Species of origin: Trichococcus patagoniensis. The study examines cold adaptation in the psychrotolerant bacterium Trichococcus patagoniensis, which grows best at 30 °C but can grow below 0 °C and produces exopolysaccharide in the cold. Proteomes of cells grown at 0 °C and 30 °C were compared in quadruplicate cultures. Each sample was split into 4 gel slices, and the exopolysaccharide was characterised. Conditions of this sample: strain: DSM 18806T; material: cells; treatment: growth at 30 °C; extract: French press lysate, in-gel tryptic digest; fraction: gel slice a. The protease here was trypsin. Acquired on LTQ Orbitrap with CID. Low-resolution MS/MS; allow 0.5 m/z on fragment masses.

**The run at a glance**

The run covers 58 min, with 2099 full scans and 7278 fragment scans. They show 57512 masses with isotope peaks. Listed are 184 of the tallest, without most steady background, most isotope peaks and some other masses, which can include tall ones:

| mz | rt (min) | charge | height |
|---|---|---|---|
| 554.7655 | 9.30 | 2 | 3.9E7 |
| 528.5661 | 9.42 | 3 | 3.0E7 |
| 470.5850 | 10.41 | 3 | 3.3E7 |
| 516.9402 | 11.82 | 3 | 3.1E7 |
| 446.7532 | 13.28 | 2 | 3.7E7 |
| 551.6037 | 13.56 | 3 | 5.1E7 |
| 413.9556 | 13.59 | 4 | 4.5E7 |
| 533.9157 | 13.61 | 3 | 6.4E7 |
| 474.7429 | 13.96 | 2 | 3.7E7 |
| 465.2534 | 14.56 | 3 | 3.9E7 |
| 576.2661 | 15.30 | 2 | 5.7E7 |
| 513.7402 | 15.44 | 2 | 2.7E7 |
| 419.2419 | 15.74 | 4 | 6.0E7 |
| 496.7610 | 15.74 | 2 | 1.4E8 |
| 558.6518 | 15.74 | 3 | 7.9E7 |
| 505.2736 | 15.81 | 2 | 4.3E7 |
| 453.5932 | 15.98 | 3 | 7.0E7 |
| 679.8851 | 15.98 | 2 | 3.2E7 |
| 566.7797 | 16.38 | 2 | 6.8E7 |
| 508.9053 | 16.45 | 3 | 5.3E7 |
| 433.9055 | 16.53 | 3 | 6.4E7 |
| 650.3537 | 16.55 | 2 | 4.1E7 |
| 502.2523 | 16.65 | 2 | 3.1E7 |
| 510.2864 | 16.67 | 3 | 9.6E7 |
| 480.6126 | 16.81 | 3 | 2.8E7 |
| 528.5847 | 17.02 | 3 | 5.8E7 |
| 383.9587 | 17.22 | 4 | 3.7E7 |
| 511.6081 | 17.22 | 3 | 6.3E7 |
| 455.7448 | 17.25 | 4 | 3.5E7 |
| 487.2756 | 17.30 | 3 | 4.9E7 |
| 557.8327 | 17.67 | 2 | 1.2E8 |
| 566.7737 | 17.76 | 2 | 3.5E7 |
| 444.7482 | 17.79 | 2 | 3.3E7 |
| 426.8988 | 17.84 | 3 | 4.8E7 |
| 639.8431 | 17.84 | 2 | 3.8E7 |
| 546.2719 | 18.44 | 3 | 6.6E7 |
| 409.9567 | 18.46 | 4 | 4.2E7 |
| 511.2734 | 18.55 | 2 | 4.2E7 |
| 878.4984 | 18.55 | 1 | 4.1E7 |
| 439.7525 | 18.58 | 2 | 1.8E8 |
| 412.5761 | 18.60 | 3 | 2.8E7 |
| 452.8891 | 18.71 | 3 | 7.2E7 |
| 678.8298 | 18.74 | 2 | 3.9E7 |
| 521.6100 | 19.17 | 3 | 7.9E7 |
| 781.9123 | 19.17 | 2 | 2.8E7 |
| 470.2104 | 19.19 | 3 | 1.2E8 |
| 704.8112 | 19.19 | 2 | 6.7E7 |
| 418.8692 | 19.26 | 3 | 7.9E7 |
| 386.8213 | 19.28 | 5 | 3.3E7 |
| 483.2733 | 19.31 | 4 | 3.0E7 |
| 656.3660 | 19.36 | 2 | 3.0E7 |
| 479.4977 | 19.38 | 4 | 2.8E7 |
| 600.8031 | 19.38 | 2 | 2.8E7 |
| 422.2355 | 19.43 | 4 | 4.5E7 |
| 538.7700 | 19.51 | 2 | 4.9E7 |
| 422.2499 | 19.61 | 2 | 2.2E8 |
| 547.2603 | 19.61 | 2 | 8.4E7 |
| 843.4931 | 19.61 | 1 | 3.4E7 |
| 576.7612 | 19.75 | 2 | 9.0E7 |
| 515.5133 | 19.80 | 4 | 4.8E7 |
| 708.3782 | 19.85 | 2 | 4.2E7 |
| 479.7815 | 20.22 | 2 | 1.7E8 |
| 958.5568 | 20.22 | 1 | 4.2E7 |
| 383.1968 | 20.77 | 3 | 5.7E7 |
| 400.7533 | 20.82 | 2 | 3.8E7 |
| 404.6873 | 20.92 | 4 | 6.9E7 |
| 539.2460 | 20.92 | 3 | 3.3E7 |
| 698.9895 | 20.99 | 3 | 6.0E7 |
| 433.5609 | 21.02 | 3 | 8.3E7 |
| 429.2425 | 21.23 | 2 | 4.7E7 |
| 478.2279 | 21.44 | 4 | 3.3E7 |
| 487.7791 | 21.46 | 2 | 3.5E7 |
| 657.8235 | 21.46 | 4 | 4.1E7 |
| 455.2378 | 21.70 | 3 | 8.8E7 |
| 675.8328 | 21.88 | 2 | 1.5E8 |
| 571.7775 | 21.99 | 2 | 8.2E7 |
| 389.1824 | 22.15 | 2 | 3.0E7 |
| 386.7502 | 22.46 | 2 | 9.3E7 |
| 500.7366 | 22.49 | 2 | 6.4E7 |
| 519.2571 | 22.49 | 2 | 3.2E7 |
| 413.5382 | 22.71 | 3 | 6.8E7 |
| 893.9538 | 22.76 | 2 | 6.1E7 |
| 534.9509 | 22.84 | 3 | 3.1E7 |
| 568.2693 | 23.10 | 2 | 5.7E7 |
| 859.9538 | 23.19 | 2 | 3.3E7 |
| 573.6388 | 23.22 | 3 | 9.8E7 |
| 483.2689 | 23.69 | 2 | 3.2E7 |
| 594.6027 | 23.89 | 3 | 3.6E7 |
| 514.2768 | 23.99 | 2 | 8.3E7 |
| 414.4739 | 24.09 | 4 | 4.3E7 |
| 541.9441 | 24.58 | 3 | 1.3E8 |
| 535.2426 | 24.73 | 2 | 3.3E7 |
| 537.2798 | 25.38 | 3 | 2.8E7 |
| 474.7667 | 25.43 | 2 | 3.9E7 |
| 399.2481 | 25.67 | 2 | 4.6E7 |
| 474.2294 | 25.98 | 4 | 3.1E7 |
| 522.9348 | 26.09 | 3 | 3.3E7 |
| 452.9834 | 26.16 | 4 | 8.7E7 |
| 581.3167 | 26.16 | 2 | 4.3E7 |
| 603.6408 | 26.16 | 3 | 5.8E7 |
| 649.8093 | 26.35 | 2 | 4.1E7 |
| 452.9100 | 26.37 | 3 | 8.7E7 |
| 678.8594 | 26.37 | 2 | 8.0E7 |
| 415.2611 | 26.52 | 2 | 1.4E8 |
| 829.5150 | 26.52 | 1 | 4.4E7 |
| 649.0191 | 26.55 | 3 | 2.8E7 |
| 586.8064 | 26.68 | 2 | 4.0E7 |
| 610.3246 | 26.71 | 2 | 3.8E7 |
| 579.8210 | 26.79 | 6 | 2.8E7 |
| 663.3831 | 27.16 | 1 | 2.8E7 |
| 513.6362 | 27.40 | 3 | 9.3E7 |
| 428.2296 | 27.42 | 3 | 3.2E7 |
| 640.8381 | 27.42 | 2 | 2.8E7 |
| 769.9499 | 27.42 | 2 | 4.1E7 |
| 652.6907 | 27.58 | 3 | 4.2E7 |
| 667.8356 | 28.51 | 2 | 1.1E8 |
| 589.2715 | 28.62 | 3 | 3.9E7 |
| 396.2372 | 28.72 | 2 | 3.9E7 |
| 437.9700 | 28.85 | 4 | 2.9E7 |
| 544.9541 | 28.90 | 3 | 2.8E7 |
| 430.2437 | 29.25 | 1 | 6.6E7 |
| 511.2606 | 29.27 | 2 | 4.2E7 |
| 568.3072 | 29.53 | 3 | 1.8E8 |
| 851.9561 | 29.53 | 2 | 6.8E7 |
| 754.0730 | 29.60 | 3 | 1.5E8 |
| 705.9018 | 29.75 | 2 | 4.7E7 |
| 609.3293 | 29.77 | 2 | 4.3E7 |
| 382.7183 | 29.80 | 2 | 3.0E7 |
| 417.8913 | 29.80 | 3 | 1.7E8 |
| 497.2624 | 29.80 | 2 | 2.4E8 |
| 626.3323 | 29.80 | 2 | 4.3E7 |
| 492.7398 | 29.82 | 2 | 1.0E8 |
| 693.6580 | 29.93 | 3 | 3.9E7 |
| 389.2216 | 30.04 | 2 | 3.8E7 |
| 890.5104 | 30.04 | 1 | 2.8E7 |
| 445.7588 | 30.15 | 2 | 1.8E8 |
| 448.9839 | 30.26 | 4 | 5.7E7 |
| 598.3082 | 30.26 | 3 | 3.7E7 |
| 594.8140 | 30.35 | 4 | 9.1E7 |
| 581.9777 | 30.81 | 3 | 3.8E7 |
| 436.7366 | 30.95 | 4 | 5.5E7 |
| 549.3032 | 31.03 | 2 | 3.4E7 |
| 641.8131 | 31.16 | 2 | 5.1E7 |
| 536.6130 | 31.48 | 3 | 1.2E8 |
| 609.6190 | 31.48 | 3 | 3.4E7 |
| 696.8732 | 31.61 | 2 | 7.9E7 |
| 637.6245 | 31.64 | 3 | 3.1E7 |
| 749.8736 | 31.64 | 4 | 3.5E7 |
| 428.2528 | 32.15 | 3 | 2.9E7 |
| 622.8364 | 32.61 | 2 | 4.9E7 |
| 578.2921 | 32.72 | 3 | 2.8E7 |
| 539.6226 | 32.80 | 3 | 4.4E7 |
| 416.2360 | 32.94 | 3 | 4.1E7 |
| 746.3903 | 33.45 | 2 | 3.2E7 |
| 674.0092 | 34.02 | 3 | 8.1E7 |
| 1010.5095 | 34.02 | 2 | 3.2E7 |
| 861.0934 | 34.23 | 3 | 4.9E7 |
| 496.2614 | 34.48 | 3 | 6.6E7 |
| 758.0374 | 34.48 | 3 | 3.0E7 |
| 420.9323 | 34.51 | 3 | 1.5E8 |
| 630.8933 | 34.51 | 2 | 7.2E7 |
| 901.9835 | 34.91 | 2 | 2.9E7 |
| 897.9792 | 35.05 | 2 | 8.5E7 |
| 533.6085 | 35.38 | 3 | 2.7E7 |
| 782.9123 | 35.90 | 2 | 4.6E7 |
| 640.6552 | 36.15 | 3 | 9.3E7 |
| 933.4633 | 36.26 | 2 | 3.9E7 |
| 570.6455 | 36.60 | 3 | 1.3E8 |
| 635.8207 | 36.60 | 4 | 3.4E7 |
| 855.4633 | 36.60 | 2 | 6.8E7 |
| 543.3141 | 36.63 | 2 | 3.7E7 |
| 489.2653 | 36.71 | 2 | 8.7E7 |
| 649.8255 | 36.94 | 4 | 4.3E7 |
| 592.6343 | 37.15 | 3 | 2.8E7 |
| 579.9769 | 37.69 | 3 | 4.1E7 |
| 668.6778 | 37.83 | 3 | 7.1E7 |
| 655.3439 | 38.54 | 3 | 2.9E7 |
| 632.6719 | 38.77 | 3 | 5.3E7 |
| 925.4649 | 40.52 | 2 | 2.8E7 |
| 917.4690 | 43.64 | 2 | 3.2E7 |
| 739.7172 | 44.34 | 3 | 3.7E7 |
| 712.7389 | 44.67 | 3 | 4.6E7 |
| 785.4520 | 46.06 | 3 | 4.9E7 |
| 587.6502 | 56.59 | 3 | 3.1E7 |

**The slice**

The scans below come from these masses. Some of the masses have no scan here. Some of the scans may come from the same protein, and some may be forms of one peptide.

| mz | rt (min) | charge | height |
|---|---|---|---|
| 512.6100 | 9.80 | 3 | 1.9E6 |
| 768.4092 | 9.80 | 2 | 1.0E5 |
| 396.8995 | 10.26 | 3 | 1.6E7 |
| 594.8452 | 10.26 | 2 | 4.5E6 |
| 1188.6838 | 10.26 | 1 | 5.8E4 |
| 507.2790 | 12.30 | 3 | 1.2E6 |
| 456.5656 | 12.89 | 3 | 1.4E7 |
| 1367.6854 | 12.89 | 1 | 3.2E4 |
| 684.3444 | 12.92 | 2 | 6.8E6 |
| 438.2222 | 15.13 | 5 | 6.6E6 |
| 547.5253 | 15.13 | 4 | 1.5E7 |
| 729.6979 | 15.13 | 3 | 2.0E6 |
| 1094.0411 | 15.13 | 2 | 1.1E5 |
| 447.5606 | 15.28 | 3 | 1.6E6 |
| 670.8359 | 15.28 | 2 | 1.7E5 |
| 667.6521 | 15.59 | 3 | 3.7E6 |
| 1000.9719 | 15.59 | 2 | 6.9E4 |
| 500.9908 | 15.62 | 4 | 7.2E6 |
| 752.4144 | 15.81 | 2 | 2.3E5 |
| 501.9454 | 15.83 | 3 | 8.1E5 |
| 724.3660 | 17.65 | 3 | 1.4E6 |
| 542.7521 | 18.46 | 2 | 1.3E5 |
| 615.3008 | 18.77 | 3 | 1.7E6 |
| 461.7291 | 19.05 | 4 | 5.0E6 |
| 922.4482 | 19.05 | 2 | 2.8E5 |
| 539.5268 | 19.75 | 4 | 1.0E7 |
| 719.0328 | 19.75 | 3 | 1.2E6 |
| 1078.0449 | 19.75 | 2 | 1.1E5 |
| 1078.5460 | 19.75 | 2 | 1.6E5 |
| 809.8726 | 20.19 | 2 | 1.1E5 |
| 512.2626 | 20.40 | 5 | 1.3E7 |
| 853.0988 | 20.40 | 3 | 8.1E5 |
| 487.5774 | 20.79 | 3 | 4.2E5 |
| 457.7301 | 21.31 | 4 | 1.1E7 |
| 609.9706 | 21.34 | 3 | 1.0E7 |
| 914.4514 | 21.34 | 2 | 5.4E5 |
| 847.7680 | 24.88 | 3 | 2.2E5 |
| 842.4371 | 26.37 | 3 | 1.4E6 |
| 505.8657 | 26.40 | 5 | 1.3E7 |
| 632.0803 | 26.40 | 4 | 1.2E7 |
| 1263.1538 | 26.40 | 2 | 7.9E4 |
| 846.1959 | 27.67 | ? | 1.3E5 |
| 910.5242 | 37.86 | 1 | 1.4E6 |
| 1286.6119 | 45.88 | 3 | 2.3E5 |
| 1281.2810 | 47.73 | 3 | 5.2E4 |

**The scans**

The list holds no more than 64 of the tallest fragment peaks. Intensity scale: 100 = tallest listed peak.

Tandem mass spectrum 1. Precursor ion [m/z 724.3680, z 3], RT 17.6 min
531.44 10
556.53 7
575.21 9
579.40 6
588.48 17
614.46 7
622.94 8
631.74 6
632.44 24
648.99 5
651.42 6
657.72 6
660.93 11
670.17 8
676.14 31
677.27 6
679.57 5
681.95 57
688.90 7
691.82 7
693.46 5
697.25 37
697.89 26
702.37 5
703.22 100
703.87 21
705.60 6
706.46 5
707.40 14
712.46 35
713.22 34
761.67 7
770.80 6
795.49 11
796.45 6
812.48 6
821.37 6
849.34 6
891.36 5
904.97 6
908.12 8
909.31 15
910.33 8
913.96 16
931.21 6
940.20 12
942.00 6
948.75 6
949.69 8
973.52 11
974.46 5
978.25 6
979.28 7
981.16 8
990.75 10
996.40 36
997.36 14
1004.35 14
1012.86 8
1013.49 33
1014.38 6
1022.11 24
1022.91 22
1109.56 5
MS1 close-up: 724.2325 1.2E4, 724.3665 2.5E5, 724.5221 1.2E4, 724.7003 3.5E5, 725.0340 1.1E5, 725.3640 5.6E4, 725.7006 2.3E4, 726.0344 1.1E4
Match: KPMM[Oxidation]TAKEEISNYTGKAQK [0.75] or KPM[Oxidation]MTAKEEISNYTGKAQK [0.25]
Same sequence; the site is what is uncertain.
Source protein: Aldehyde-alcohol dehydrogenase (C8U37_1337, A0A2T5I843)
Fragment ions, assuming the first: 531.44 (y5) | 588.48 (b10^2+) | 622.94 (b11-18^2+) | 631.74 (b11^2+) | 632.44 (y6) | 676.14 (b6 or b18^3+) | 681.95 (y18^3+) | 688.90 (b12^2+) | 795.49 (y7) | 796.45 (y7 13C) | 849.34 (b15^2+) | 908.12 (y16^2+) | 909.31 (y8) | 910.33 (y8 13C) | 973.52 (y17^2+) | 996.40 (y9) | 997.36 (y9 13C) | 1013.49 (b18^2+) | 1022.11 (y18^2+) | 1109.56 (y10)

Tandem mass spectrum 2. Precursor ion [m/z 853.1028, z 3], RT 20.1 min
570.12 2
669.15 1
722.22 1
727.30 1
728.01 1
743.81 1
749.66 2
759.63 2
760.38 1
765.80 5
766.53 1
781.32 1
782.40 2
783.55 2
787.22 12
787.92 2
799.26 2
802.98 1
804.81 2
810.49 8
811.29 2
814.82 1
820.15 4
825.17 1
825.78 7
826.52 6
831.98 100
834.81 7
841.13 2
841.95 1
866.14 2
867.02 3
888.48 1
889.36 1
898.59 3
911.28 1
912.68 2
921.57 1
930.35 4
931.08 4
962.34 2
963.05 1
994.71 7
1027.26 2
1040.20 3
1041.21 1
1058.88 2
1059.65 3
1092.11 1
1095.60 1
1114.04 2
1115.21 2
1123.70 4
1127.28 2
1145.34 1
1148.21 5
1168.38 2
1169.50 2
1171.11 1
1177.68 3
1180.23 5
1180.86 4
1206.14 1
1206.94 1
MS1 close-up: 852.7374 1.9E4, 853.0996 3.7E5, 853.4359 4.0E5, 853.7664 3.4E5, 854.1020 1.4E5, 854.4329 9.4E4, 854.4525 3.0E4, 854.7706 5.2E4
Match: VVLEEKKPM[Oxidation]M[Oxidation]TAKEEISNYTGK [0.99]
Source protein: Aldehyde-alcohol dehydrogenase (C8U37_1337, A0A2T5I843)
Fragment ions: 787.22 (y20^3+) | 826.52 (b7) | 930.35 (y16^2+) | 1040.20 (y9) | 1041.21 (y9 13C) | 1058.88 (y18^2+) | 1123.70 (y19^2+) | 1177.68 (b20^2+) | 1180.23 (y20^2+)

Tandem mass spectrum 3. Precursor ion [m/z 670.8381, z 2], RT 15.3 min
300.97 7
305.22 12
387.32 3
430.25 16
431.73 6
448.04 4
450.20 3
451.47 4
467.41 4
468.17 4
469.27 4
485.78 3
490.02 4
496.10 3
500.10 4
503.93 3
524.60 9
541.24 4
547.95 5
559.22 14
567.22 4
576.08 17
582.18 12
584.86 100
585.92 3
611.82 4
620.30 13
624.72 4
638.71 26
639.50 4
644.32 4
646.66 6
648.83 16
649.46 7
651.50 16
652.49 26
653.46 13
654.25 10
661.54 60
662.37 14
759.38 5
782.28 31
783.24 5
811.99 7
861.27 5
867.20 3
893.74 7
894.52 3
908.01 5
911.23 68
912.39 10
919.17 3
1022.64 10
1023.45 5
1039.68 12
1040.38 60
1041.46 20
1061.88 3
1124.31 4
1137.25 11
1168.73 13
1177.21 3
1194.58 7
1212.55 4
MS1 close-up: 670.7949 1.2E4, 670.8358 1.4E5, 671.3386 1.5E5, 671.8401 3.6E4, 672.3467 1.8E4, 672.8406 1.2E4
Match: TAKEEISNYTGK [0.99]
Source protein: Aldehyde-alcohol dehydrogenase (C8U37_1337, A0A2T5I843)
Fragment ions: 300.97 (b3) | 305.22 (y3) | 430.25 (b4) | 450.20 (y4-18) | 541.24 (b5-18) | 559.22 (b5) | 582.18 (y5) | 584.86 (y10^2+) | 620.30 (y11^2+) | 661.54 (prec-18^2+) | 759.38 (b7) | 782.28 (y7) | 783.24 (y7 13C) | 911.23 (y8) | 912.39 (y8 13C) | 1040.38 (y9) | 1041.46 (y9 13C) | 1137.25 (b10) | 1168.73 (y10) | 1194.58 (b11)

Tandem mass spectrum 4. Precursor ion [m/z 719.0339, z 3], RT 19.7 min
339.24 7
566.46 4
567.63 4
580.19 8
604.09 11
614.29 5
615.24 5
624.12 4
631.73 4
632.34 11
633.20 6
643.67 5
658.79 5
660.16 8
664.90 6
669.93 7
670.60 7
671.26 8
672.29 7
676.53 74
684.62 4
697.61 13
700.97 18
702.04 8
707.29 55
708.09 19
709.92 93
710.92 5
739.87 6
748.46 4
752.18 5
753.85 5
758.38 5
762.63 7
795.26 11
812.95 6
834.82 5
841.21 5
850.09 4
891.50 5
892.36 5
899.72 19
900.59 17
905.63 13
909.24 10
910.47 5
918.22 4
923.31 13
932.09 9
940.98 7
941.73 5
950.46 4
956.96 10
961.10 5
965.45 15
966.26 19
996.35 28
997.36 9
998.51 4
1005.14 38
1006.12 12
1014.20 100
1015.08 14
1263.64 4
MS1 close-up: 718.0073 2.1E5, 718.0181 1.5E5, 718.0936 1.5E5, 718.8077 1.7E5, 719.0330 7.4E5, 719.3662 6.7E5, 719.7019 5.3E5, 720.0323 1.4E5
Match: KPMMTAKEEISNYTGKAQK [0.99]
Source protein: Aldehyde-alcohol dehydrogenase (C8U37_1337, A0A2T5I843)
Fragment ions: 580.19 (b10^2+) | 604.09 (b16^3+) | 614.29 (y6-18) | 632.34 (y6) | 633.20 (y6 13C) | 660.16 (b6) | 676.53 (y18^3+) | 748.46 (y13^2+) | 795.26 (y7) | 812.95 (b14^2+) | 841.21 (b15^2+) | 892.36 (y8-17) | 899.72 (y16^2+) | 905.63 (b16^2+) | 909.24 (y8) | 932.09 (b17-18^2+) | 940.98 (b17^2+) | 956.96 (y17-17^2+ or y17-18^2+) | 965.45 (y17^2+) | 996.35 (y9) | 997.36 (y9 13C) | 1005.14 (b18^2+) | 1014.20 (y18^2+)

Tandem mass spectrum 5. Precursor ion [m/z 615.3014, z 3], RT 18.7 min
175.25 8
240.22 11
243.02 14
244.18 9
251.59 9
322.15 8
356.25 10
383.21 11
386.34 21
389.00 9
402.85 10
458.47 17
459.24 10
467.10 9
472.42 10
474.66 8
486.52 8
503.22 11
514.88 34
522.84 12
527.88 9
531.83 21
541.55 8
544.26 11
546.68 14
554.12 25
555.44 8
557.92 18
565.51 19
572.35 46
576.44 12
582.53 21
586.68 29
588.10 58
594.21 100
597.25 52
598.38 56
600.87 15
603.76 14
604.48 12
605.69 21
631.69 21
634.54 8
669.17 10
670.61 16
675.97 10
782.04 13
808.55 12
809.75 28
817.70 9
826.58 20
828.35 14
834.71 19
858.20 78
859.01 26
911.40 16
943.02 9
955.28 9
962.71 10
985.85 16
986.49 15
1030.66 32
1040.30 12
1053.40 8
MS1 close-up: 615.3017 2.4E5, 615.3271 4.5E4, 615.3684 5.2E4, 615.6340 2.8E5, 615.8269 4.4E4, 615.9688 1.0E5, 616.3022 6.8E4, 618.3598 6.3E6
Match: KPM[Oxidation]MTAKEEISNYTGK [0.60] or KPMM[Oxidation]TAKEEISNYTGK [0.40]
Same sequence; the site is what is uncertain.
Source protein: Aldehyde-alcohol dehydrogenase (C8U37_1337, A0A2T5I843)
Fragment ions, assuming the first: 402.85 (b7^2+) | 486.52 (b4-18) | 531.83 (b9^2+) | 582.53 (y5)

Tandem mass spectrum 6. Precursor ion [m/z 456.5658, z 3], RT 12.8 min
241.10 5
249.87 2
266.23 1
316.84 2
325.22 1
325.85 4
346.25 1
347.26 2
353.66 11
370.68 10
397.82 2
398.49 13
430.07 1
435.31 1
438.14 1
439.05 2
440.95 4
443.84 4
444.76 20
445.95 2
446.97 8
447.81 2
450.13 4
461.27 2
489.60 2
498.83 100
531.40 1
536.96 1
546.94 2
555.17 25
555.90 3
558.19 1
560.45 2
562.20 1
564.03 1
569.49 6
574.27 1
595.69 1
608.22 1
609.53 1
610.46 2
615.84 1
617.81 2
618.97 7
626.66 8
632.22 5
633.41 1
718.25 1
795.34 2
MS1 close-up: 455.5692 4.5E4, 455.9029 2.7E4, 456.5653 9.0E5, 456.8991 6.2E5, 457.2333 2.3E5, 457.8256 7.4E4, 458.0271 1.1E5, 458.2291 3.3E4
Match: EEISNYTGKAQK [0.99]
Source protein: Aldehyde-alcohol dehydrogenase (C8U37_1337, A0A2T5I843)
Fragment ions: 241.10 (b2-18) | 316.84 (y6^2+) | 370.68 (y10^3+) | 398.49 (y7^2+) | 498.83 (y9^2+) | 555.17 (b5-18 or y10^2+) | 632.22 (y6) | 633.41 (y6 13C)

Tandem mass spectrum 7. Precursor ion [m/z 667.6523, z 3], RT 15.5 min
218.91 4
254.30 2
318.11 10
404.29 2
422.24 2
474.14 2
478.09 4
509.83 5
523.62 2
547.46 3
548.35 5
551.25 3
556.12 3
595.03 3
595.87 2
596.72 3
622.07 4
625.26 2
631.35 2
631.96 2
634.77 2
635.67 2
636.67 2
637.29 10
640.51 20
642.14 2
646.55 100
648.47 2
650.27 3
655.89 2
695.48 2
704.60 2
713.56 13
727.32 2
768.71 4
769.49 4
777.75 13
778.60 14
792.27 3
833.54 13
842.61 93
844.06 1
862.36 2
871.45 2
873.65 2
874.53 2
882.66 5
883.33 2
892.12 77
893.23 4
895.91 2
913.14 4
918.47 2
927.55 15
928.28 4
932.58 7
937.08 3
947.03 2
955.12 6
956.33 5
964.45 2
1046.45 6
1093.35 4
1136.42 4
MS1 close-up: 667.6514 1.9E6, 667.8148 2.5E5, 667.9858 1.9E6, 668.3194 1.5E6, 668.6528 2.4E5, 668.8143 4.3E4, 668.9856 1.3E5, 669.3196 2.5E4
Match: M[Oxidation]AVEETGRGVYEDKC[Carbamidomethyl]IK [0.99]
Source protein: Aldehyde-alcohol dehydrogenase (C8U37_1337, A0A2T5I843)
Fragment ions: 218.91 (b2) | 318.11 (b3) | 548.35 (y4) | 713.56 (y12^2+) | 727.32 (b13^2+) | 777.75 (y13^2+) | 792.27 (y6) | 833.54 (y14-18^2+) | 842.61 (y14^2+) | 892.12 (y15^2+) | 927.55 (y16^2+) | 1046.45 (b10)

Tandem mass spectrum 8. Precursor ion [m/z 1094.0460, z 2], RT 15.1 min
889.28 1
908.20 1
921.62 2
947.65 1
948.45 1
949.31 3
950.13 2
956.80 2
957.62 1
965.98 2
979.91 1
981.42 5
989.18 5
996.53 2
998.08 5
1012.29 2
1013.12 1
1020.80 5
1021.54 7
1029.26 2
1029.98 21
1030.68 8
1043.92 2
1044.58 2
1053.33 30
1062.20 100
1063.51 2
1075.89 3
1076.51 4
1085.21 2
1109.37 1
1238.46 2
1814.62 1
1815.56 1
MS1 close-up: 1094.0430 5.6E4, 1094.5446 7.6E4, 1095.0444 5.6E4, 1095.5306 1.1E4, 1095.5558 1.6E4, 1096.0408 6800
Match: KPM[Oxidation]M[Oxidation]TAKEEISNYTGKAQK [0.99]
Source protein: Aldehyde-alcohol dehydrogenase (C8U37_1337, A0A2T5I843)
Fragment ions: 949.31 (b8) | 950.13 (b8 13C) | 981.42 (y17^2+) | 1029.98 (y18^2+)

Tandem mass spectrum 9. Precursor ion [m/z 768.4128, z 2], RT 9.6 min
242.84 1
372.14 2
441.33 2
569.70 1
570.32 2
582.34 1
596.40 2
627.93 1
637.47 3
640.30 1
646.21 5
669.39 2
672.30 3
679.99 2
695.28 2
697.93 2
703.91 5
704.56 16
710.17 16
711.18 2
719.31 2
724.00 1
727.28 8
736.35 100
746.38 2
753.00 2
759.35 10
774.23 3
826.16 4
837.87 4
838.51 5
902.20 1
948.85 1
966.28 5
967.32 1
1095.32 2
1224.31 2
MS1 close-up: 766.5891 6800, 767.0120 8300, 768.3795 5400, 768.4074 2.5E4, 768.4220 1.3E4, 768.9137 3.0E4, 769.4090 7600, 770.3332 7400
Match: VVLEEKKPM[Oxidation]M[Oxidation]TAK [0.99]
Source protein: Aldehyde-alcohol dehydrogenase (C8U37_1337, A0A2T5I843)
Fragment ions: 710.17 (y6) | 711.18 (y6 13C) | 759.35 (prec-18^2+) | 826.16 (b7) | 966.28 (y8) | 967.32 (y8 13C) | 1095.32 (y9) | 1224.31 (y10)

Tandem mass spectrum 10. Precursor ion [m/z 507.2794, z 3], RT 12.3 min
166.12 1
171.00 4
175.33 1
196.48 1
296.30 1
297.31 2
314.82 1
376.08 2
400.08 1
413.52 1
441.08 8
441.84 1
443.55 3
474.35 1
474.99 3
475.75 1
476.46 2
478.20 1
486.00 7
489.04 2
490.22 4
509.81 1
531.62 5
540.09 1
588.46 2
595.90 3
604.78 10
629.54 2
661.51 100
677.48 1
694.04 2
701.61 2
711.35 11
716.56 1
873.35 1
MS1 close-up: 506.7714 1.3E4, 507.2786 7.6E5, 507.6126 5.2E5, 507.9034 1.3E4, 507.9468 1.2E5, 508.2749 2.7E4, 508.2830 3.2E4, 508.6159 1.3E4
Match: VVLEEKKPMM[Oxidation]TAK [0.55] or VVLEEKKPM[Oxidation]MTAK [0.45]
Same sequence; the site is what is uncertain.
Source protein: Aldehyde-alcohol dehydrogenase (C8U37_1337, A0A2T5I843)
Fragment ions, assuming the first: 171.00 (a2) | 441.08 (b4) | 595.90 (y10-18^2+) | 604.78 (y10^2+) | 661.51 (y11^2+) | 711.35 (y12^2+)

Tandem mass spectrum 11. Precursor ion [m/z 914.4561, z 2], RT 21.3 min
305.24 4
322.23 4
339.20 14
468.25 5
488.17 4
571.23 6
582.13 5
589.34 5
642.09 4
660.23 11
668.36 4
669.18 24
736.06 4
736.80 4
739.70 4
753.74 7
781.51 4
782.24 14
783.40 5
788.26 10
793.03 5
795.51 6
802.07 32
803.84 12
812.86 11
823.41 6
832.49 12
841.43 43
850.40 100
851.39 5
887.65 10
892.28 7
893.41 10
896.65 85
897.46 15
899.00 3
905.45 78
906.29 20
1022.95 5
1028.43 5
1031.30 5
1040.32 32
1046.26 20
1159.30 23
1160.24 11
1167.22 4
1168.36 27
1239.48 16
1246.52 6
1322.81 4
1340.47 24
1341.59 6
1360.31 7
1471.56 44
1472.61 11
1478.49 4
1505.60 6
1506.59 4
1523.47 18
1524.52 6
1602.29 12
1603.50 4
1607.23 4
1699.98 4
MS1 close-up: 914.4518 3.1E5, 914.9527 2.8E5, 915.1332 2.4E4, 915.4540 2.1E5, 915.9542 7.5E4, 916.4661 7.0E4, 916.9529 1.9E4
Relative to scan 4, this peptide measures about 327.18 Da lighter. Shared peaks include that scan's b6 and b14^2+. Shifted by that mass, divided by the ion's charge: scan 4's y7 to 468.25 (y4 here), y8 to 582.13 (y5 here), y9 to 669.18 (y6 here), y17^2+ to 802.07 (y14^2+ here), y18^2+ to 850.40 (y15^2+ here).
Match: KPMMTAKEEISNYTGK [0.99]
Source protein: Aldehyde-alcohol dehydrogenase (C8U37_1337, A0A2T5I843)
Fragment ions: 468.25 (y4) | 488.17 (b4) | 582.13 (y5) | 642.09 (b6-18) | 660.23 (b6) | 669.18 (y6) | 782.24 (y7) | 783.40 (y7 13C) | 788.26 (b7) | 802.07 (y14^2+) | 803.84 (b14-18^2+) | 812.86 (b14^2+) | 841.43 (b15^2+ or y15-18^2+) | 850.40 (y15^2+) | 905.45 (prec-18^2+) | 1028.43 (b9-18) | 1040.32 (y9) | 1046.26 (b9) | 1159.30 (b10) | 1160.24 (b10 13C) | 1168.36 (y10) | 1239.48 (y11) | 1246.52 (b11) | 1340.47 (y12) | 1341.59 (y12 13C) | 1471.56 (y13) | 1472.61 (y13 13C) | 1505.60 (b13-18) | 1523.47 (b13) | 1524.52 (b13 13C)

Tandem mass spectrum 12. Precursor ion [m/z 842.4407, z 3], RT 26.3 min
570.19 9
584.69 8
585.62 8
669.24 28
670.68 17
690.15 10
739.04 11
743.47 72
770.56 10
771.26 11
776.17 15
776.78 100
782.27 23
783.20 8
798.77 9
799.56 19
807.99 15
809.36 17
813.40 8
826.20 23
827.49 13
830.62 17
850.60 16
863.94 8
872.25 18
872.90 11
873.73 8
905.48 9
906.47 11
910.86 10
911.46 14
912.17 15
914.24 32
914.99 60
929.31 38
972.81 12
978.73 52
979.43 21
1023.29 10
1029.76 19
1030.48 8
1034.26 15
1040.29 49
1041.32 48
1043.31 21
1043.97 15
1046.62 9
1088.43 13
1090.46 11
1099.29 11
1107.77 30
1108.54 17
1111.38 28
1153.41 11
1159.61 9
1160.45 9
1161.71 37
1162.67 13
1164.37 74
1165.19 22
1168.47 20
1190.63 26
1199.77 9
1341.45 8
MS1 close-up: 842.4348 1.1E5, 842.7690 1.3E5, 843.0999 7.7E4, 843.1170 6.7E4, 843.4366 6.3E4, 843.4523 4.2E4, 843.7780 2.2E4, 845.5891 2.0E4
Compared with scan 2, the neutral mass is about 31.99 Da lighter. Recurring here: scan 2's y9. Shifted by that mass, divided by the ion's charge: that scan's b20^2+ to 1161.71, y16^2+ to 914.24, y19^2+ to 1107.77, y20^2+ to 1164.37.
Match: VVLEEKKPMMTAKEEISNYTGK [0.99]
Source protein: Aldehyde-alcohol dehydrogenase (C8U37_1337, A0A2T5I843)
Fragment ions: 570.19 (b5) | 669.24 (y6) | 670.68 (y12^2+) | 743.47 (b13^2+) | 782.27 (y7) | 783.20 (y7 13C) | 807.99 (b14^2+) | 809.36 (b7-17 or y21^3+) | 850.60 (y15^2+) | 872.25 (b15^2+) | 905.48 (b8-18 or y16-18^2+) | 911.46 (y8) | 914.24 (y16^2+) | 929.31 (b16^2+) | 978.73 (y17^2+) | 1040.29 (y9) | 1107.77 (y19^2+) | 1161.71 (b20^2+) | 1164.37 (y20^2+) | 1168.47 (y10)

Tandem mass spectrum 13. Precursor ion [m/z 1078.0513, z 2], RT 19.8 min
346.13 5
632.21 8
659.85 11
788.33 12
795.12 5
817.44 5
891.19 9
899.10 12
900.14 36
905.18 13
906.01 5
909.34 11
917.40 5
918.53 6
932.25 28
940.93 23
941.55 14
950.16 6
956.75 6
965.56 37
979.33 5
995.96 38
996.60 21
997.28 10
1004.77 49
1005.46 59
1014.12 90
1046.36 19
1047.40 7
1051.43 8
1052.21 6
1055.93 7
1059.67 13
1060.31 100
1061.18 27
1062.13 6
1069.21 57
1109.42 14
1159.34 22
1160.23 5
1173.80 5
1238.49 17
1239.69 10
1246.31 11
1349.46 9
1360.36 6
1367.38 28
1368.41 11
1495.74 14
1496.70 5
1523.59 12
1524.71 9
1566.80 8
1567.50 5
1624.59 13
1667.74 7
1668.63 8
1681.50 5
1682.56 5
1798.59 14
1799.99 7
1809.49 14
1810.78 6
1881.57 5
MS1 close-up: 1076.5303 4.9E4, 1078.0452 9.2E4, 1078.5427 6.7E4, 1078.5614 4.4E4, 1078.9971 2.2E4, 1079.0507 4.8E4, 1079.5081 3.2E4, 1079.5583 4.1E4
Same neutral mass as scan 4, in a different charge state and at about the same time. Recurring here: that scan's b17^2+, y6, y7, y8, y17^2+ and y18^2+.
Match: KPMMTAKEEISNYTGKAQK [0.99]
Source protein: Aldehyde-alcohol dehydrogenase (C8U37_1337, A0A2T5I843)
Fragment ions: 346.13 (y3) | 632.21 (y6) | 788.33 (b7) | 795.12 (y7) | 899.10 (b8-18) | 900.14 (y16^2+ or b8-17) | 909.34 (y8) | 917.40 (b8) | 940.93 (b17^2+) | 965.56 (y17^2+) | 979.33 (y9-17) | 1004.77 (b18^2+ or y18-18^2+) | 1014.12 (y18^2+) | 1046.36 (b9) | 1047.40 (b9 13C) | 1069.21 (prec-18^2+) | 1109.42 (y10) | 1159.34 (b10) | 1160.23 (b10 13C) | 1238.49 (y11) | 1246.31 (b11) | 1349.46 (y12-18) | 1360.36 (b12) | 1367.38 (y12) | 1368.41 (y12 13C) | 1495.74 (y13) | 1496.70 (y13 13C) | 1523.59 (b13) | 1524.71 (b13 13C) | 1566.80 (y14) | 1624.59 (b14) | 1667.74 (y15) | 1668.63 (y15 13C) | 1681.50 (b15) | 1682.56 (b15 13C) | 1798.59 (y16) | 1809.49 (b16)

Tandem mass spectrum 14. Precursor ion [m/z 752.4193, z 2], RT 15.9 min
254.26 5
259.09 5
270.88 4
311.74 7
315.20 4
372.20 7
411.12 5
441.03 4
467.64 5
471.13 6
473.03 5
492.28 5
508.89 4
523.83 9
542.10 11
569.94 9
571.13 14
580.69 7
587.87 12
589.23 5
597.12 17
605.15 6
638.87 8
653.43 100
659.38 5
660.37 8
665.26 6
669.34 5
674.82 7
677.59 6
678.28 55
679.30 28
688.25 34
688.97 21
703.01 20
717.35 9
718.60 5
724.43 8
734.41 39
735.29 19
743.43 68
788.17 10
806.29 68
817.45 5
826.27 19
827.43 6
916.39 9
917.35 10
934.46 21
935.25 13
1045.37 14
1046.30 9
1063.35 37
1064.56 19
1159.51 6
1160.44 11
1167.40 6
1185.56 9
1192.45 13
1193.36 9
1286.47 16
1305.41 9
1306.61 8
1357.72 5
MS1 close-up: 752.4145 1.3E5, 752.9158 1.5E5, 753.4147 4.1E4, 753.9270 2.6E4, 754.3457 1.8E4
Relative to scan 9, the neutral mass is about 31.99 Da lighter. Shared peaks include that scan's b7. Moved by the same mass: that scan's y6 to 678.28, y8 to 934.46, y9 to 1063.35, y10 to 1192.45.
Match: VVLEEKKPMMTAK [0.99]
Source protein: Aldehyde-alcohol dehydrogenase (C8U37_1337, A0A2T5I843)
Fragment ions: 441.03 (b4) | 467.64 (y8^2+) | 542.10 (a5) | 569.94 (b5) | 587.87 (y10-18^2+) | 597.12 (y10^2+) | 653.43 (y11^2+) | 660.37 (y6-18) | 678.28 (y6) | 679.30 (y6 13C) | 703.01 (y12^2+) | 743.43 (prec-18^2+) | 806.29 (y7) | 826.27 (b7) | 827.43 (b7 13C) | 916.39 (y8-18) | 917.35 (y8-17) | 934.46 (y8) | 1045.37 (y9-18) | 1046.30 (y9-18 13C) | 1063.35 (y9) | 1167.40 (b10-18) | 1185.56 (b10) | 1192.45 (y10) | 1193.36 (y10 13C) | 1286.47 (b11) | 1305.41 (y11) | 1357.72 (b12)

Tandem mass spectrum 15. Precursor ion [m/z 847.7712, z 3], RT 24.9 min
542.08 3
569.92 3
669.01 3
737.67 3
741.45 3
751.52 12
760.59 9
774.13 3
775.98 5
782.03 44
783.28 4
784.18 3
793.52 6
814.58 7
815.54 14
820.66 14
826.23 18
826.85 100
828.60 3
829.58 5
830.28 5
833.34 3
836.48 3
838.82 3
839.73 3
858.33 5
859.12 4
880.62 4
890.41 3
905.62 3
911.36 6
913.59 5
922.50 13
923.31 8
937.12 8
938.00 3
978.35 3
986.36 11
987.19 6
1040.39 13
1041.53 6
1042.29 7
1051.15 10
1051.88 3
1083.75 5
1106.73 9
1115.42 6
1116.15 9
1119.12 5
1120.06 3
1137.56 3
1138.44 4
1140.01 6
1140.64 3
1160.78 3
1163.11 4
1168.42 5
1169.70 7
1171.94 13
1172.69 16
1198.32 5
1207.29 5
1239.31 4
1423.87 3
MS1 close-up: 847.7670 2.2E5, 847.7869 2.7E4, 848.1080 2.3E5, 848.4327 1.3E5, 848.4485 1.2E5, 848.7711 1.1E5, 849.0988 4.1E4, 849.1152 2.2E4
Match: VVLEEKKPMM[Oxidation]TAKEEISNYTGK [0.50] or VVLEEKKPM[Oxidation]MTAKEEISNYTGK [0.50]
Same sequence; the site is what is uncertain.
Source protein: Aldehyde-alcohol dehydrogenase (C8U37_1337, A0A2T5I843)
Fragment ions, assuming the first: 751.52 (b13^2+) | 782.03 (y7 or y20^3+) | 815.54 (b14^2+) | 826.23 (b7) | 858.33 (y15^2+) | 911.36 (y8) | 922.50 (y16^2+) | 986.36 (y17^2+) | 1040.39 (y9) | 1041.53 (y9 13C) | 1051.15 (y18^2+) | 1106.73 (y19-18^2+ or y19-17^2+) | 1115.42 (y19^2+) | 1119.12 (b19^2+) | 1168.42 (y10) | 1171.94 (y20^2+)

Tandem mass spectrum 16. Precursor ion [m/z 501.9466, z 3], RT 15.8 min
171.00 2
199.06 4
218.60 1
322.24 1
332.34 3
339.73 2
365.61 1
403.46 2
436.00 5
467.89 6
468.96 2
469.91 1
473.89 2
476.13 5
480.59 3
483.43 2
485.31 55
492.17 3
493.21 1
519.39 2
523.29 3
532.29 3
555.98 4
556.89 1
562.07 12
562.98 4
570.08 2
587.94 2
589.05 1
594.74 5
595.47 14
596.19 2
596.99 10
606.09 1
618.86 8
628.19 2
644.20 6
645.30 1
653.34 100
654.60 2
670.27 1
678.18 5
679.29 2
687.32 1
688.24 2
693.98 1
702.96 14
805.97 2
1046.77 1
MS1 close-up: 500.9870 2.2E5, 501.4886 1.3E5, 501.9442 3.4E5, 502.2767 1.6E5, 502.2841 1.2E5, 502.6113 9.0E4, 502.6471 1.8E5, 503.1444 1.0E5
Same neutral mass as scan 14, in a different charge state and at about the same time. Shared peaks include scan 14's y6, y8^2+, y10^2+, y11^2+ and y12^2+.
Match: VVLEEKKPMMTAK [0.99]
Source protein: Aldehyde-alcohol dehydrogenase (C8U37_1337, A0A2T5I843)
Fragment ions: 199.06 (b2) | 339.73 (y6^2+) | 436.00 (y11^3+) | 467.89 (y8^2+) | 523.29 (y9-18^2+) | 532.29 (y9^2+) | 587.94 (y10-18^2+) | 596.99 (y10^2+) | 653.34 (y11^2+) | 678.18 (y6) | 679.29 (y6 13C) | 702.96 (y12^2+)

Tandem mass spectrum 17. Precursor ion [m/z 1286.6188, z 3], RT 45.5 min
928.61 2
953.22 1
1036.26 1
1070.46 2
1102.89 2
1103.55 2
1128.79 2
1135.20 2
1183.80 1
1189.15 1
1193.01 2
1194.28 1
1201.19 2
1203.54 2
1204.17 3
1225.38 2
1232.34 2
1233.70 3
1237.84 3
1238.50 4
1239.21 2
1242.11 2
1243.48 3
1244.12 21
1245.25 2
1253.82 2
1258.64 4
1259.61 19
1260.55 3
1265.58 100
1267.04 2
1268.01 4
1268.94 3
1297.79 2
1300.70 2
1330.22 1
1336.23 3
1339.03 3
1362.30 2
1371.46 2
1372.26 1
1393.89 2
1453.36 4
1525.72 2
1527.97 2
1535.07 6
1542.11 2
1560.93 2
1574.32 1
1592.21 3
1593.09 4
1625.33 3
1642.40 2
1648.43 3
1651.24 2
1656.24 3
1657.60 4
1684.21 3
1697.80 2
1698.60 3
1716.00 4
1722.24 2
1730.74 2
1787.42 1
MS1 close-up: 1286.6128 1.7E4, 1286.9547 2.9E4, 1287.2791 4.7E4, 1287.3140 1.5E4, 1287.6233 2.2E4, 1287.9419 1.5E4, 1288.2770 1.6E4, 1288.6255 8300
Match: ALTLFEDYTQEQVDHIVHEM[Oxidation]ALAAM[Dioxidation]EQHMPLAK [0.20] or ALTLFEDYTQEQVDHIVHEM[Oxidation]ALAAMEQHM[Dioxidation]PLAK [0.15]
Same sequence; the site is what is uncertain.
Source protein: Aldehyde-alcohol dehydrogenase (C8U37_1337, A0A2T5I843), if the peptide is right
Fragment ions, assuming the first: 1135.20 (b19^2+) | 1244.12 (b21^2+) | 1258.64 (y11) | 1265.58 (y22-18^2+ or y22-17^2+) | 1336.23 (b23^2+) | 1592.21 (y27^2+) | 1716.00 (b29^2+)

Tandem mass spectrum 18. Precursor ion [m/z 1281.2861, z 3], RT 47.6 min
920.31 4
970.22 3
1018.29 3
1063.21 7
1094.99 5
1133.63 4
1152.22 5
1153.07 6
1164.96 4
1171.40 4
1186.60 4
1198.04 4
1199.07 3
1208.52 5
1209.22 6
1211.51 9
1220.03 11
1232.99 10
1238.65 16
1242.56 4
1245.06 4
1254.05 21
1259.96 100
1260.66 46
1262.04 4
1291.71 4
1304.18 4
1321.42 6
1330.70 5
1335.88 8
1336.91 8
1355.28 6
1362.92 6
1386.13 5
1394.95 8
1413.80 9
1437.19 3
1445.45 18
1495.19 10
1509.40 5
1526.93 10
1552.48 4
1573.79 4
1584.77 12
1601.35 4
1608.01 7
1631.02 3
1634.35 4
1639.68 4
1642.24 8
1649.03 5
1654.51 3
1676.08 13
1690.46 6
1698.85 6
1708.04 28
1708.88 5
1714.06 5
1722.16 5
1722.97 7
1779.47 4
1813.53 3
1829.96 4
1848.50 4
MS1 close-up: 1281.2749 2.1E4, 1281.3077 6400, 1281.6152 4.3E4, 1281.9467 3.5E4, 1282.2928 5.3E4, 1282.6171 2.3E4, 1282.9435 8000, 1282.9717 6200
Match: ALTLFEDYTQEQVDHIVHEM[Oxidation]ALAAMEQHM[Oxidation]PLAK [0.55] or ALTLFEDYTQEQVDHIVHEM[Oxidation]ALAAM[Oxidation]EQHMPLAK [0.45]
Same sequence; the site is what is uncertain.
Source protein: Aldehyde-alcohol dehydrogenase (C8U37_1337, A0A2T5I843)
Fragment ions, assuming the first: 1094.99 (y19^2+) | 1208.52 (b20^2+) | 1220.03 (y31^3+) | 1232.99 (b32^3+) | 1242.56 (y11) | 1330.70 (y23^2+) | 1394.95 (y24^2+) | 1445.45 (y25^2+) | 1526.93 (y26^2+) | 1573.79 (y14) | 1634.35 (b28^2+) | 1708.04 (b29^2+) | 1848.50 (b32^2+)

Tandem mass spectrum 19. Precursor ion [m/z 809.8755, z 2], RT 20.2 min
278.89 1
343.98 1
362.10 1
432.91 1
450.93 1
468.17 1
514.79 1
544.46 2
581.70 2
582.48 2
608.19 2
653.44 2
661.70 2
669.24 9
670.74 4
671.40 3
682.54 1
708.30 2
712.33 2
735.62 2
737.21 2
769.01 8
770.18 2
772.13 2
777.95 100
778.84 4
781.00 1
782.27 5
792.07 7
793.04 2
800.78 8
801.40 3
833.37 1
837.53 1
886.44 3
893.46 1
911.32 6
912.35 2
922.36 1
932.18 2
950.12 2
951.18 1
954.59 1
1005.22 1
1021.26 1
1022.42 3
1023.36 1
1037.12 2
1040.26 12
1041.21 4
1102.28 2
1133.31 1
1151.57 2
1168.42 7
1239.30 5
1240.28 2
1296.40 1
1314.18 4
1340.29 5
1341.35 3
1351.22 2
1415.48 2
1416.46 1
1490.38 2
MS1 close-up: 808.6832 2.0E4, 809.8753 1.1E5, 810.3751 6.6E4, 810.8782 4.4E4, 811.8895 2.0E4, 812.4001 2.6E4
Compared with scan 11, this peptide measures about 209.16 Da lighter. The peaks in common include scan 11's y6, y7, y9, y10, y11 and y12. Moved by the same mass: that scan's b10 to 950.12 (b8 here), b11 to 1037.12 (b9 here), b13 to 1314.18 (b11 here).
Match: MM[Oxidation]TAKEEISNYTGK [0.60] or M[Oxidation]MTAKEEISNYTGK [0.40]
Same sequence; the site is what is uncertain.
Source protein: Aldehyde-alcohol dehydrogenase (C8U37_1337, A0A2T5I843)
Fragment ions, assuming the first: 669.24 (y6) | 670.74 (y12^2+) | 782.27 (y7) | 800.78 (prec-18^2+) | 911.32 (y8) | 912.35 (y8 13C) | 950.12 (b8) | 951.18 (b8 13C) | 1022.42 (y9-18) | 1023.36 (y9-18 13C) | 1037.12 (b9) | 1040.26 (y9) | 1041.21 (y9 13C) | 1168.42 (y10) | 1239.30 (y11) | 1240.28 (y11 13C) | 1314.18 (b11) | 1340.29 (y12) | 1341.35 (y12 13C)

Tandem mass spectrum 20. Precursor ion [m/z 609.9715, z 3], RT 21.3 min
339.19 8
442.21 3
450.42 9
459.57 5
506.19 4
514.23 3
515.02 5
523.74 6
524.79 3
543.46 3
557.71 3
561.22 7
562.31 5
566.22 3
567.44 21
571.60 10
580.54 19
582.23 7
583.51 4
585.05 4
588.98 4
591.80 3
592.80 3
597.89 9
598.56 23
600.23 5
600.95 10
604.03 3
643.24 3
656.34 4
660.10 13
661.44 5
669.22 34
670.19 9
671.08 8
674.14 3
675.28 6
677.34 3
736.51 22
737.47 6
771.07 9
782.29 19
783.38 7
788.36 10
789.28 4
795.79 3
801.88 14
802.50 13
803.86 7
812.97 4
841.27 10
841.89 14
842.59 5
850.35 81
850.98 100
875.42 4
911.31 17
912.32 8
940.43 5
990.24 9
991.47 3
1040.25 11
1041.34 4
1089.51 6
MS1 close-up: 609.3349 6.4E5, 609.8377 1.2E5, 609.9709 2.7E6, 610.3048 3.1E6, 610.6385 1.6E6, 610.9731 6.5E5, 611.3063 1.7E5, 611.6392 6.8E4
The same neutral mass as scan 11, in a different charge state and at about the same time. Shared peaks include that scan's b7, b14^2+, y5, y6, y7, y9, y14^2+ and y15^2+.
Match: KPMMTAKEEISNYTGK [0.99]
Source protein: Aldehyde-alcohol dehydrogenase (C8U37_1337, A0A2T5I843)
Fragment ions: 523.74 (b9^2+) | 567.44 (y15^3+) | 580.54 (b10^2+) | 582.23 (y5) | 660.10 (b6) | 669.22 (y6) | 670.19 (y6 13C) | 736.51 (y13^2+) | 782.29 (y7) | 783.38 (y7 13C) | 788.36 (b7) | 789.28 (b7 13C) | 801.88 (y14^2+) | 812.97 (b14^2+) | 841.27 (b15^2+ or y15-18^2+) | 850.35 (y15^2+) | 911.31 (y8) | 912.32 (y8 13C) | 1040.25 (y9) | 1041.34 (y9 13C)

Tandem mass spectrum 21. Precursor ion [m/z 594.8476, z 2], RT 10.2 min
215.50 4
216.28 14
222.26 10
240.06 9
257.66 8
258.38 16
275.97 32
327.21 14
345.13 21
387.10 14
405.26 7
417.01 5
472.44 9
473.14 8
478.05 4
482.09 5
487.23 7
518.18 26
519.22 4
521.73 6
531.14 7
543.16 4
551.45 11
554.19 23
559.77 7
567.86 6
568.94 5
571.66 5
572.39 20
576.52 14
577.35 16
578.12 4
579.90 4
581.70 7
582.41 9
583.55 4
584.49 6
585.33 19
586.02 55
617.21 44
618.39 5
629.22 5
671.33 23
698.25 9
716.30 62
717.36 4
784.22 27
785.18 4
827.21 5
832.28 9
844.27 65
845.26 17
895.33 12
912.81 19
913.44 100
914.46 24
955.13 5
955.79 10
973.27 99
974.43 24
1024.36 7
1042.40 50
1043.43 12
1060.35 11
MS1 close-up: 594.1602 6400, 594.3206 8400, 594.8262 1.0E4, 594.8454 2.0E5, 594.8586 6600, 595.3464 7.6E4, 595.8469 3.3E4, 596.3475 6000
Match: SKEKVVLEEK [0.99]
Source protein: Aldehyde-alcohol dehydrogenase (C8U37_1337, A0A2T5I843)
Fragment ions: 275.97 (y2) | 327.21 (b3-18 or b6-18^2+) | 345.13 (b3) | 387.10 (y3-18) | 405.26 (y3) | 473.14 (b4) | 487.23 (y8^2+) | 518.18 (y4) | 519.22 (y4 13C) | 551.45 (y9^2+) | 554.19 (b5-18) | 572.39 (b5) | 586.02 (prec-18^2+) | 617.21 (y5) | 618.39 (y5 13C) | 671.33 (b6) | 698.25 (y6-18) | 716.30 (y6) | 717.36 (y6 13C) | 784.22 (b7) | 785.18 (b7 13C) | 844.27 (y7) | 845.26 (y7 13C) | 895.33 (b8-18) | 913.44 (b8) | 914.46 (b8 13C) | 973.27 (y8) | 974.43 (y8 13C) | 1024.36 (b9-18) | 1042.40 (b9) | 1043.43 (b9 13C)

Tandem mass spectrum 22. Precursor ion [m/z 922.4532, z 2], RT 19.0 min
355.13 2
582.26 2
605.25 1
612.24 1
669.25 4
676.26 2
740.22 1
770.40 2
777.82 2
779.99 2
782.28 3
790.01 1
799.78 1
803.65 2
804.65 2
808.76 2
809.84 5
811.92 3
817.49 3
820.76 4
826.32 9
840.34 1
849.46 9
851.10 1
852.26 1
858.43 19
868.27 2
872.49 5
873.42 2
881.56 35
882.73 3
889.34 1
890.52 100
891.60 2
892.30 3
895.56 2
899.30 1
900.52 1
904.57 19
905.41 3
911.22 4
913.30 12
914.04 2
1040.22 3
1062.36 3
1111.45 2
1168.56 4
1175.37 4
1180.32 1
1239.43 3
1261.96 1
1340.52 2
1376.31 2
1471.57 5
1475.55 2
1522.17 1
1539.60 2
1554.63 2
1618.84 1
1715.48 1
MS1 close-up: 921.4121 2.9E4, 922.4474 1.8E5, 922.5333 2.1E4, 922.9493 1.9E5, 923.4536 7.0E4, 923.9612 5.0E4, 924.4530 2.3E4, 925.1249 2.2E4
Against scan 11, the neutral mass is about 15.99 Da heavier. Shared peaks include scan 11's y6, y7, y9, y10, y11, y12 and y13. Shifted by that mass, divided by the ion's charge: scan 11's b9 to 1062.36, b10 to 1175.37, b14^2+ to 820.76, y14^2+ to 809.84, y15^2+ to 858.43.
Match: KPM[Oxidation]MTAKEEISNYTGK [0.90] or KPMM[Oxidation]TAKEEISNYTGK [0.10]
Same sequence; the site is what is uncertain.
Source protein: Aldehyde-alcohol dehydrogenase (C8U37_1337, A0A2T5I843)
Fragment ions, assuming the first: 669.25 (y6) | 782.28 (y7) | 809.84 (y14^2+) | 820.76 (b14^2+) | 849.46 (b15^2+ or y15-18^2+) | 858.43 (y15^2+) | 911.22 (y8) | 913.30 (prec-18^2+) | 1040.22 (y9) | 1062.36 (b9) | 1168.56 (y10) | 1175.37 (b10) | 1239.43 (y11) | 1340.52 (y12) | 1471.57 (y13)

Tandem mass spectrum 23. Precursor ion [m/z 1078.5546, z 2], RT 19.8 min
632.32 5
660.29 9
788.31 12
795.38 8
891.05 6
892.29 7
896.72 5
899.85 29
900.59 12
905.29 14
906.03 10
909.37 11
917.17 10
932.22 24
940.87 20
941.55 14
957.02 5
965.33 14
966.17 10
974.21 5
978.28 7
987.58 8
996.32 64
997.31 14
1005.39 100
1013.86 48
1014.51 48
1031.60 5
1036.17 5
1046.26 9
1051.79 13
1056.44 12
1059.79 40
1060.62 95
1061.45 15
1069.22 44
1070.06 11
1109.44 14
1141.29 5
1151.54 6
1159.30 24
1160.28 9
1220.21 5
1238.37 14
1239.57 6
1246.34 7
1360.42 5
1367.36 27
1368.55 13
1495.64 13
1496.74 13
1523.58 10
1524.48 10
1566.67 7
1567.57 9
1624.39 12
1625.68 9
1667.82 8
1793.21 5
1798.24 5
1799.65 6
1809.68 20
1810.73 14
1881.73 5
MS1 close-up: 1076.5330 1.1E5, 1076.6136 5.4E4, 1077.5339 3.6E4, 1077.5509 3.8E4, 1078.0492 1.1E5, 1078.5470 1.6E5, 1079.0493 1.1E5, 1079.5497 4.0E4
Match: KPMMTAKEEISNYTGKAQK at M+1 [0.99]
Source protein: Aldehyde-alcohol dehydrogenase (C8U37_1337, A0A2T5I843)
Fragment ions: 660.29 (b6) | 788.31 (b7) | 795.38 (y7) | 892.29 (y8-17) | 899.85 (y16^2+) | 905.29 (b16^2+) | 909.37 (y8) | 917.17 (b8) | 940.87 (b17^2+) | 965.33 (y17^2+) | 978.28 (y9-18) | 996.32 (y9) | 997.31 (y9 13C) | 1005.39 (b18^2+ or y18-18^2+) | 1013.86 (y18^2+) | 1046.26 (b9) | 1069.22 (prec-18^2+) | 1109.44 (y10) | 1141.29 (b10-18) | 1159.30 (b10) | 1160.28 (b10 13C) | 1238.37 (y11) | 1246.34 (b11) | 1360.42 (b12) | 1367.36 (y12) | 1368.55 (y12 13C) | 1495.64 (y13) | 1496.74 (y13 13C) | 1523.58 (b13) | 1524.48 (b13 13C) | 1566.67 (y14) | 1624.39 (b14) | 1667.82 (y15) | 1809.68 (b16) | 1810.73 (b16 13C)

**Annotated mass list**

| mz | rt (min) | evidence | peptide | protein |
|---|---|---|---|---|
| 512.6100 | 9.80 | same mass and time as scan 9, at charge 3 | VVLEEKKPM[Oxidation]M[Oxidation]TAK | Aldehyde-alcohol dehydrogenase (A0A2T5I843) |
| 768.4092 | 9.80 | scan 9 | VVLEEKKPM[Oxidation]M[Oxidation]TAK | Aldehyde-alcohol dehydrogenase (A0A2T5I843) |
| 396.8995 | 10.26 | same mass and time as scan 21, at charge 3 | SKEKVVLEEK | Aldehyde-alcohol dehydrogenase (A0A2T5I843) |
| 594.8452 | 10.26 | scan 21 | SKEKVVLEEK | Aldehyde-alcohol dehydrogenase (A0A2T5I843) |
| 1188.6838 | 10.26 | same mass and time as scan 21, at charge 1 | SKEKVVLEEK | Aldehyde-alcohol dehydrogenase (A0A2T5I843) |
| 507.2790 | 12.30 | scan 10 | VVLEEKKPMM[Oxidation]TAK (site uncertain) | Aldehyde-alcohol dehydrogenase (A0A2T5I843) |
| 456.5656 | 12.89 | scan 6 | EEISNYTGKAQK | Aldehyde-alcohol dehydrogenase (A0A2T5I843) |
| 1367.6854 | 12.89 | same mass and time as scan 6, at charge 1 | EEISNYTGKAQK | Aldehyde-alcohol dehydrogenase (A0A2T5I843) |
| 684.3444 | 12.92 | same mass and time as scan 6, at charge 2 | EEISNYTGKAQK | Aldehyde-alcohol dehydrogenase (A0A2T5I843) |
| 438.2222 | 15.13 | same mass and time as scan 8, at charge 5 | KPM[Oxidation]M[Oxidation]TAKEEISNYTGKAQK | Aldehyde-alcohol dehydrogenase (A0A2T5I843) |
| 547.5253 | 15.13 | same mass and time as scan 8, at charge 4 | KPM[Oxidation]M[Oxidation]TAKEEISNYTGKAQK | Aldehyde-alcohol dehydrogenase (A0A2T5I843) |
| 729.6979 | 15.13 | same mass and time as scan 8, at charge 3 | KPM[Oxidation]M[Oxidation]TAKEEISNYTGKAQK | Aldehyde-alcohol dehydrogenase (A0A2T5I843) |
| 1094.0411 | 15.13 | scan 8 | KPM[Oxidation]M[Oxidation]TAKEEISNYTGKAQK | Aldehyde-alcohol dehydrogenase (A0A2T5I843) |
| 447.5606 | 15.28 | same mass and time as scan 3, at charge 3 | TAKEEISNYTGK | Aldehyde-alcohol dehydrogenase (A0A2T5I843) |
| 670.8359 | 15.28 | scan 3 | TAKEEISNYTGK | Aldehyde-alcohol dehydrogenase (A0A2T5I843) |
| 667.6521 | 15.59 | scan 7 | M[Oxidation]AVEETGRGVYEDKC[Carbamidomethyl]IK | Aldehyde-alcohol dehydrogenase (A0A2T5I843) |
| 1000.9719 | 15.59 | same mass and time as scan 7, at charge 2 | M[Oxidation]AVEETGRGVYEDKC[Carbamidomethyl]IK | Aldehyde-alcohol dehydrogenase (A0A2T5I843) |
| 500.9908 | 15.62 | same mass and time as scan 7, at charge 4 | M[Oxidation]AVEETGRGVYEDKC[Carbamidomethyl]IK | Aldehyde-alcohol dehydrogenase (A0A2T5I843) |
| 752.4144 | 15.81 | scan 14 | VVLEEKKPMMTAK | Aldehyde-alcohol dehydrogenase (A0A2T5I843) |
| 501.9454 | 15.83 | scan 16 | VVLEEKKPMMTAK | Aldehyde-alcohol dehydrogenase (A0A2T5I843) |
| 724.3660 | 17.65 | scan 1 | KPMM[Oxidation]TAKEEISNYTGKAQK (site uncertain) | Aldehyde-alcohol dehydrogenase (A0A2T5I843) |
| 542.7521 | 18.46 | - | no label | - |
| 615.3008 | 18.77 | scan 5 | KPM[Oxidation]MTAKEEISNYTGK (site uncertain) | Aldehyde-alcohol dehydrogenase (A0A2T5I843) |
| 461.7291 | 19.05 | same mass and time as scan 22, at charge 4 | KPM[Oxidation]MTAKEEISNYTGK (site uncertain) | Aldehyde-alcohol dehydrogenase (A0A2T5I843) |
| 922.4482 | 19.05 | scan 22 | KPM[Oxidation]MTAKEEISNYTGK (site uncertain) | Aldehyde-alcohol dehydrogenase (A0A2T5I843) |
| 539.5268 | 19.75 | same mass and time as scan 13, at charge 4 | KPMMTAKEEISNYTGKAQK | Aldehyde-alcohol dehydrogenase (A0A2T5I843) |
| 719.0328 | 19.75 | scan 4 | KPMMTAKEEISNYTGKAQK | Aldehyde-alcohol dehydrogenase (A0A2T5I843) |
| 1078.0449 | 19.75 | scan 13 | KPMMTAKEEISNYTGKAQK | Aldehyde-alcohol dehydrogenase (A0A2T5I843) |
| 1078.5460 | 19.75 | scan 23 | KPMMTAKEEISNYTGKAQK at M+1 | Aldehyde-alcohol dehydrogenase (A0A2T5I843) |
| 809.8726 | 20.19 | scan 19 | MM[Oxidation]TAKEEISNYTGK (site uncertain) | Aldehyde-alcohol dehydrogenase (A0A2T5I843) |
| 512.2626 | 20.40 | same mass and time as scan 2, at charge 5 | VVLEEKKPM[Oxidation]M[Oxidation]TAKEEISNYTGK | Aldehyde-alcohol dehydrogenase (A0A2T5I843) |
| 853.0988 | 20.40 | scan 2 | VVLEEKKPM[Oxidation]M[Oxidation]TAKEEISNYTGK | Aldehyde-alcohol dehydrogenase (A0A2T5I843) |
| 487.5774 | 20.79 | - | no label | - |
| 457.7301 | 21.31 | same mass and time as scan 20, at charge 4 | KPMMTAKEEISNYTGK | Aldehyde-alcohol dehydrogenase (A0A2T5I843) |
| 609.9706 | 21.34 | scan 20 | KPMMTAKEEISNYTGK | Aldehyde-alcohol dehydrogenase (A0A2T5I843) |
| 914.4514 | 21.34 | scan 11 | KPMMTAKEEISNYTGK | Aldehyde-alcohol dehydrogenase (A0A2T5I843) |
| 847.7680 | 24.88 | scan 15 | VVLEEKKPMM[Oxidation]TAKEEISNYTGK (site uncertain) | Aldehyde-alcohol dehydrogenase (A0A2T5I843) |
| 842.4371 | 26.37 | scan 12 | VVLEEKKPMMTAKEEISNYTGK | Aldehyde-alcohol dehydrogenase (A0A2T5I843) |
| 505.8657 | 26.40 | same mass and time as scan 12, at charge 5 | VVLEEKKPMMTAKEEISNYTGK | Aldehyde-alcohol dehydrogenase (A0A2T5I843) |
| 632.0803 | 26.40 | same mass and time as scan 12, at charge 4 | VVLEEKKPMMTAKEEISNYTGK | Aldehyde-alcohol dehydrogenase (A0A2T5I843) |
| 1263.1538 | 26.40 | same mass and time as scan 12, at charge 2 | VVLEEKKPMMTAKEEISNYTGK | Aldehyde-alcohol dehydrogenase (A0A2T5I843) |
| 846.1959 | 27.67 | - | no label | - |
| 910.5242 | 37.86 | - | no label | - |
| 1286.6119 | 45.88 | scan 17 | ALTLFEDYTQEQVDHIVHEM[Oxidation]ALAAM[Dioxidation]EQHMPLAK (only a guess) | Aldehyde-alcohol dehydrogenase (A0A2T5I843), if the peptide is right |
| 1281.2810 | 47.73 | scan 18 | ALTLFEDYTQEQVDHIVHEM[Oxidation]ALAAMEQHM[Oxidation]PLAK (site uncertain) | Aldehyde-alcohol dehydrogenase (A0A2T5I843) |

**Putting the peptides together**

- Scans 1, 2, 3, 4, 5, 6, 7, 8, 9, 10, 11, 12, 13, 14, 15, 16, 18, 19, 20, 21, 22 and 23: 10 peptides of Aldehyde-alcohol dehydrogenase (C8U37_1337, A0A2T5I843). These scans cover residues 2-80 of its 867 residues. Scan 17 may belong here too.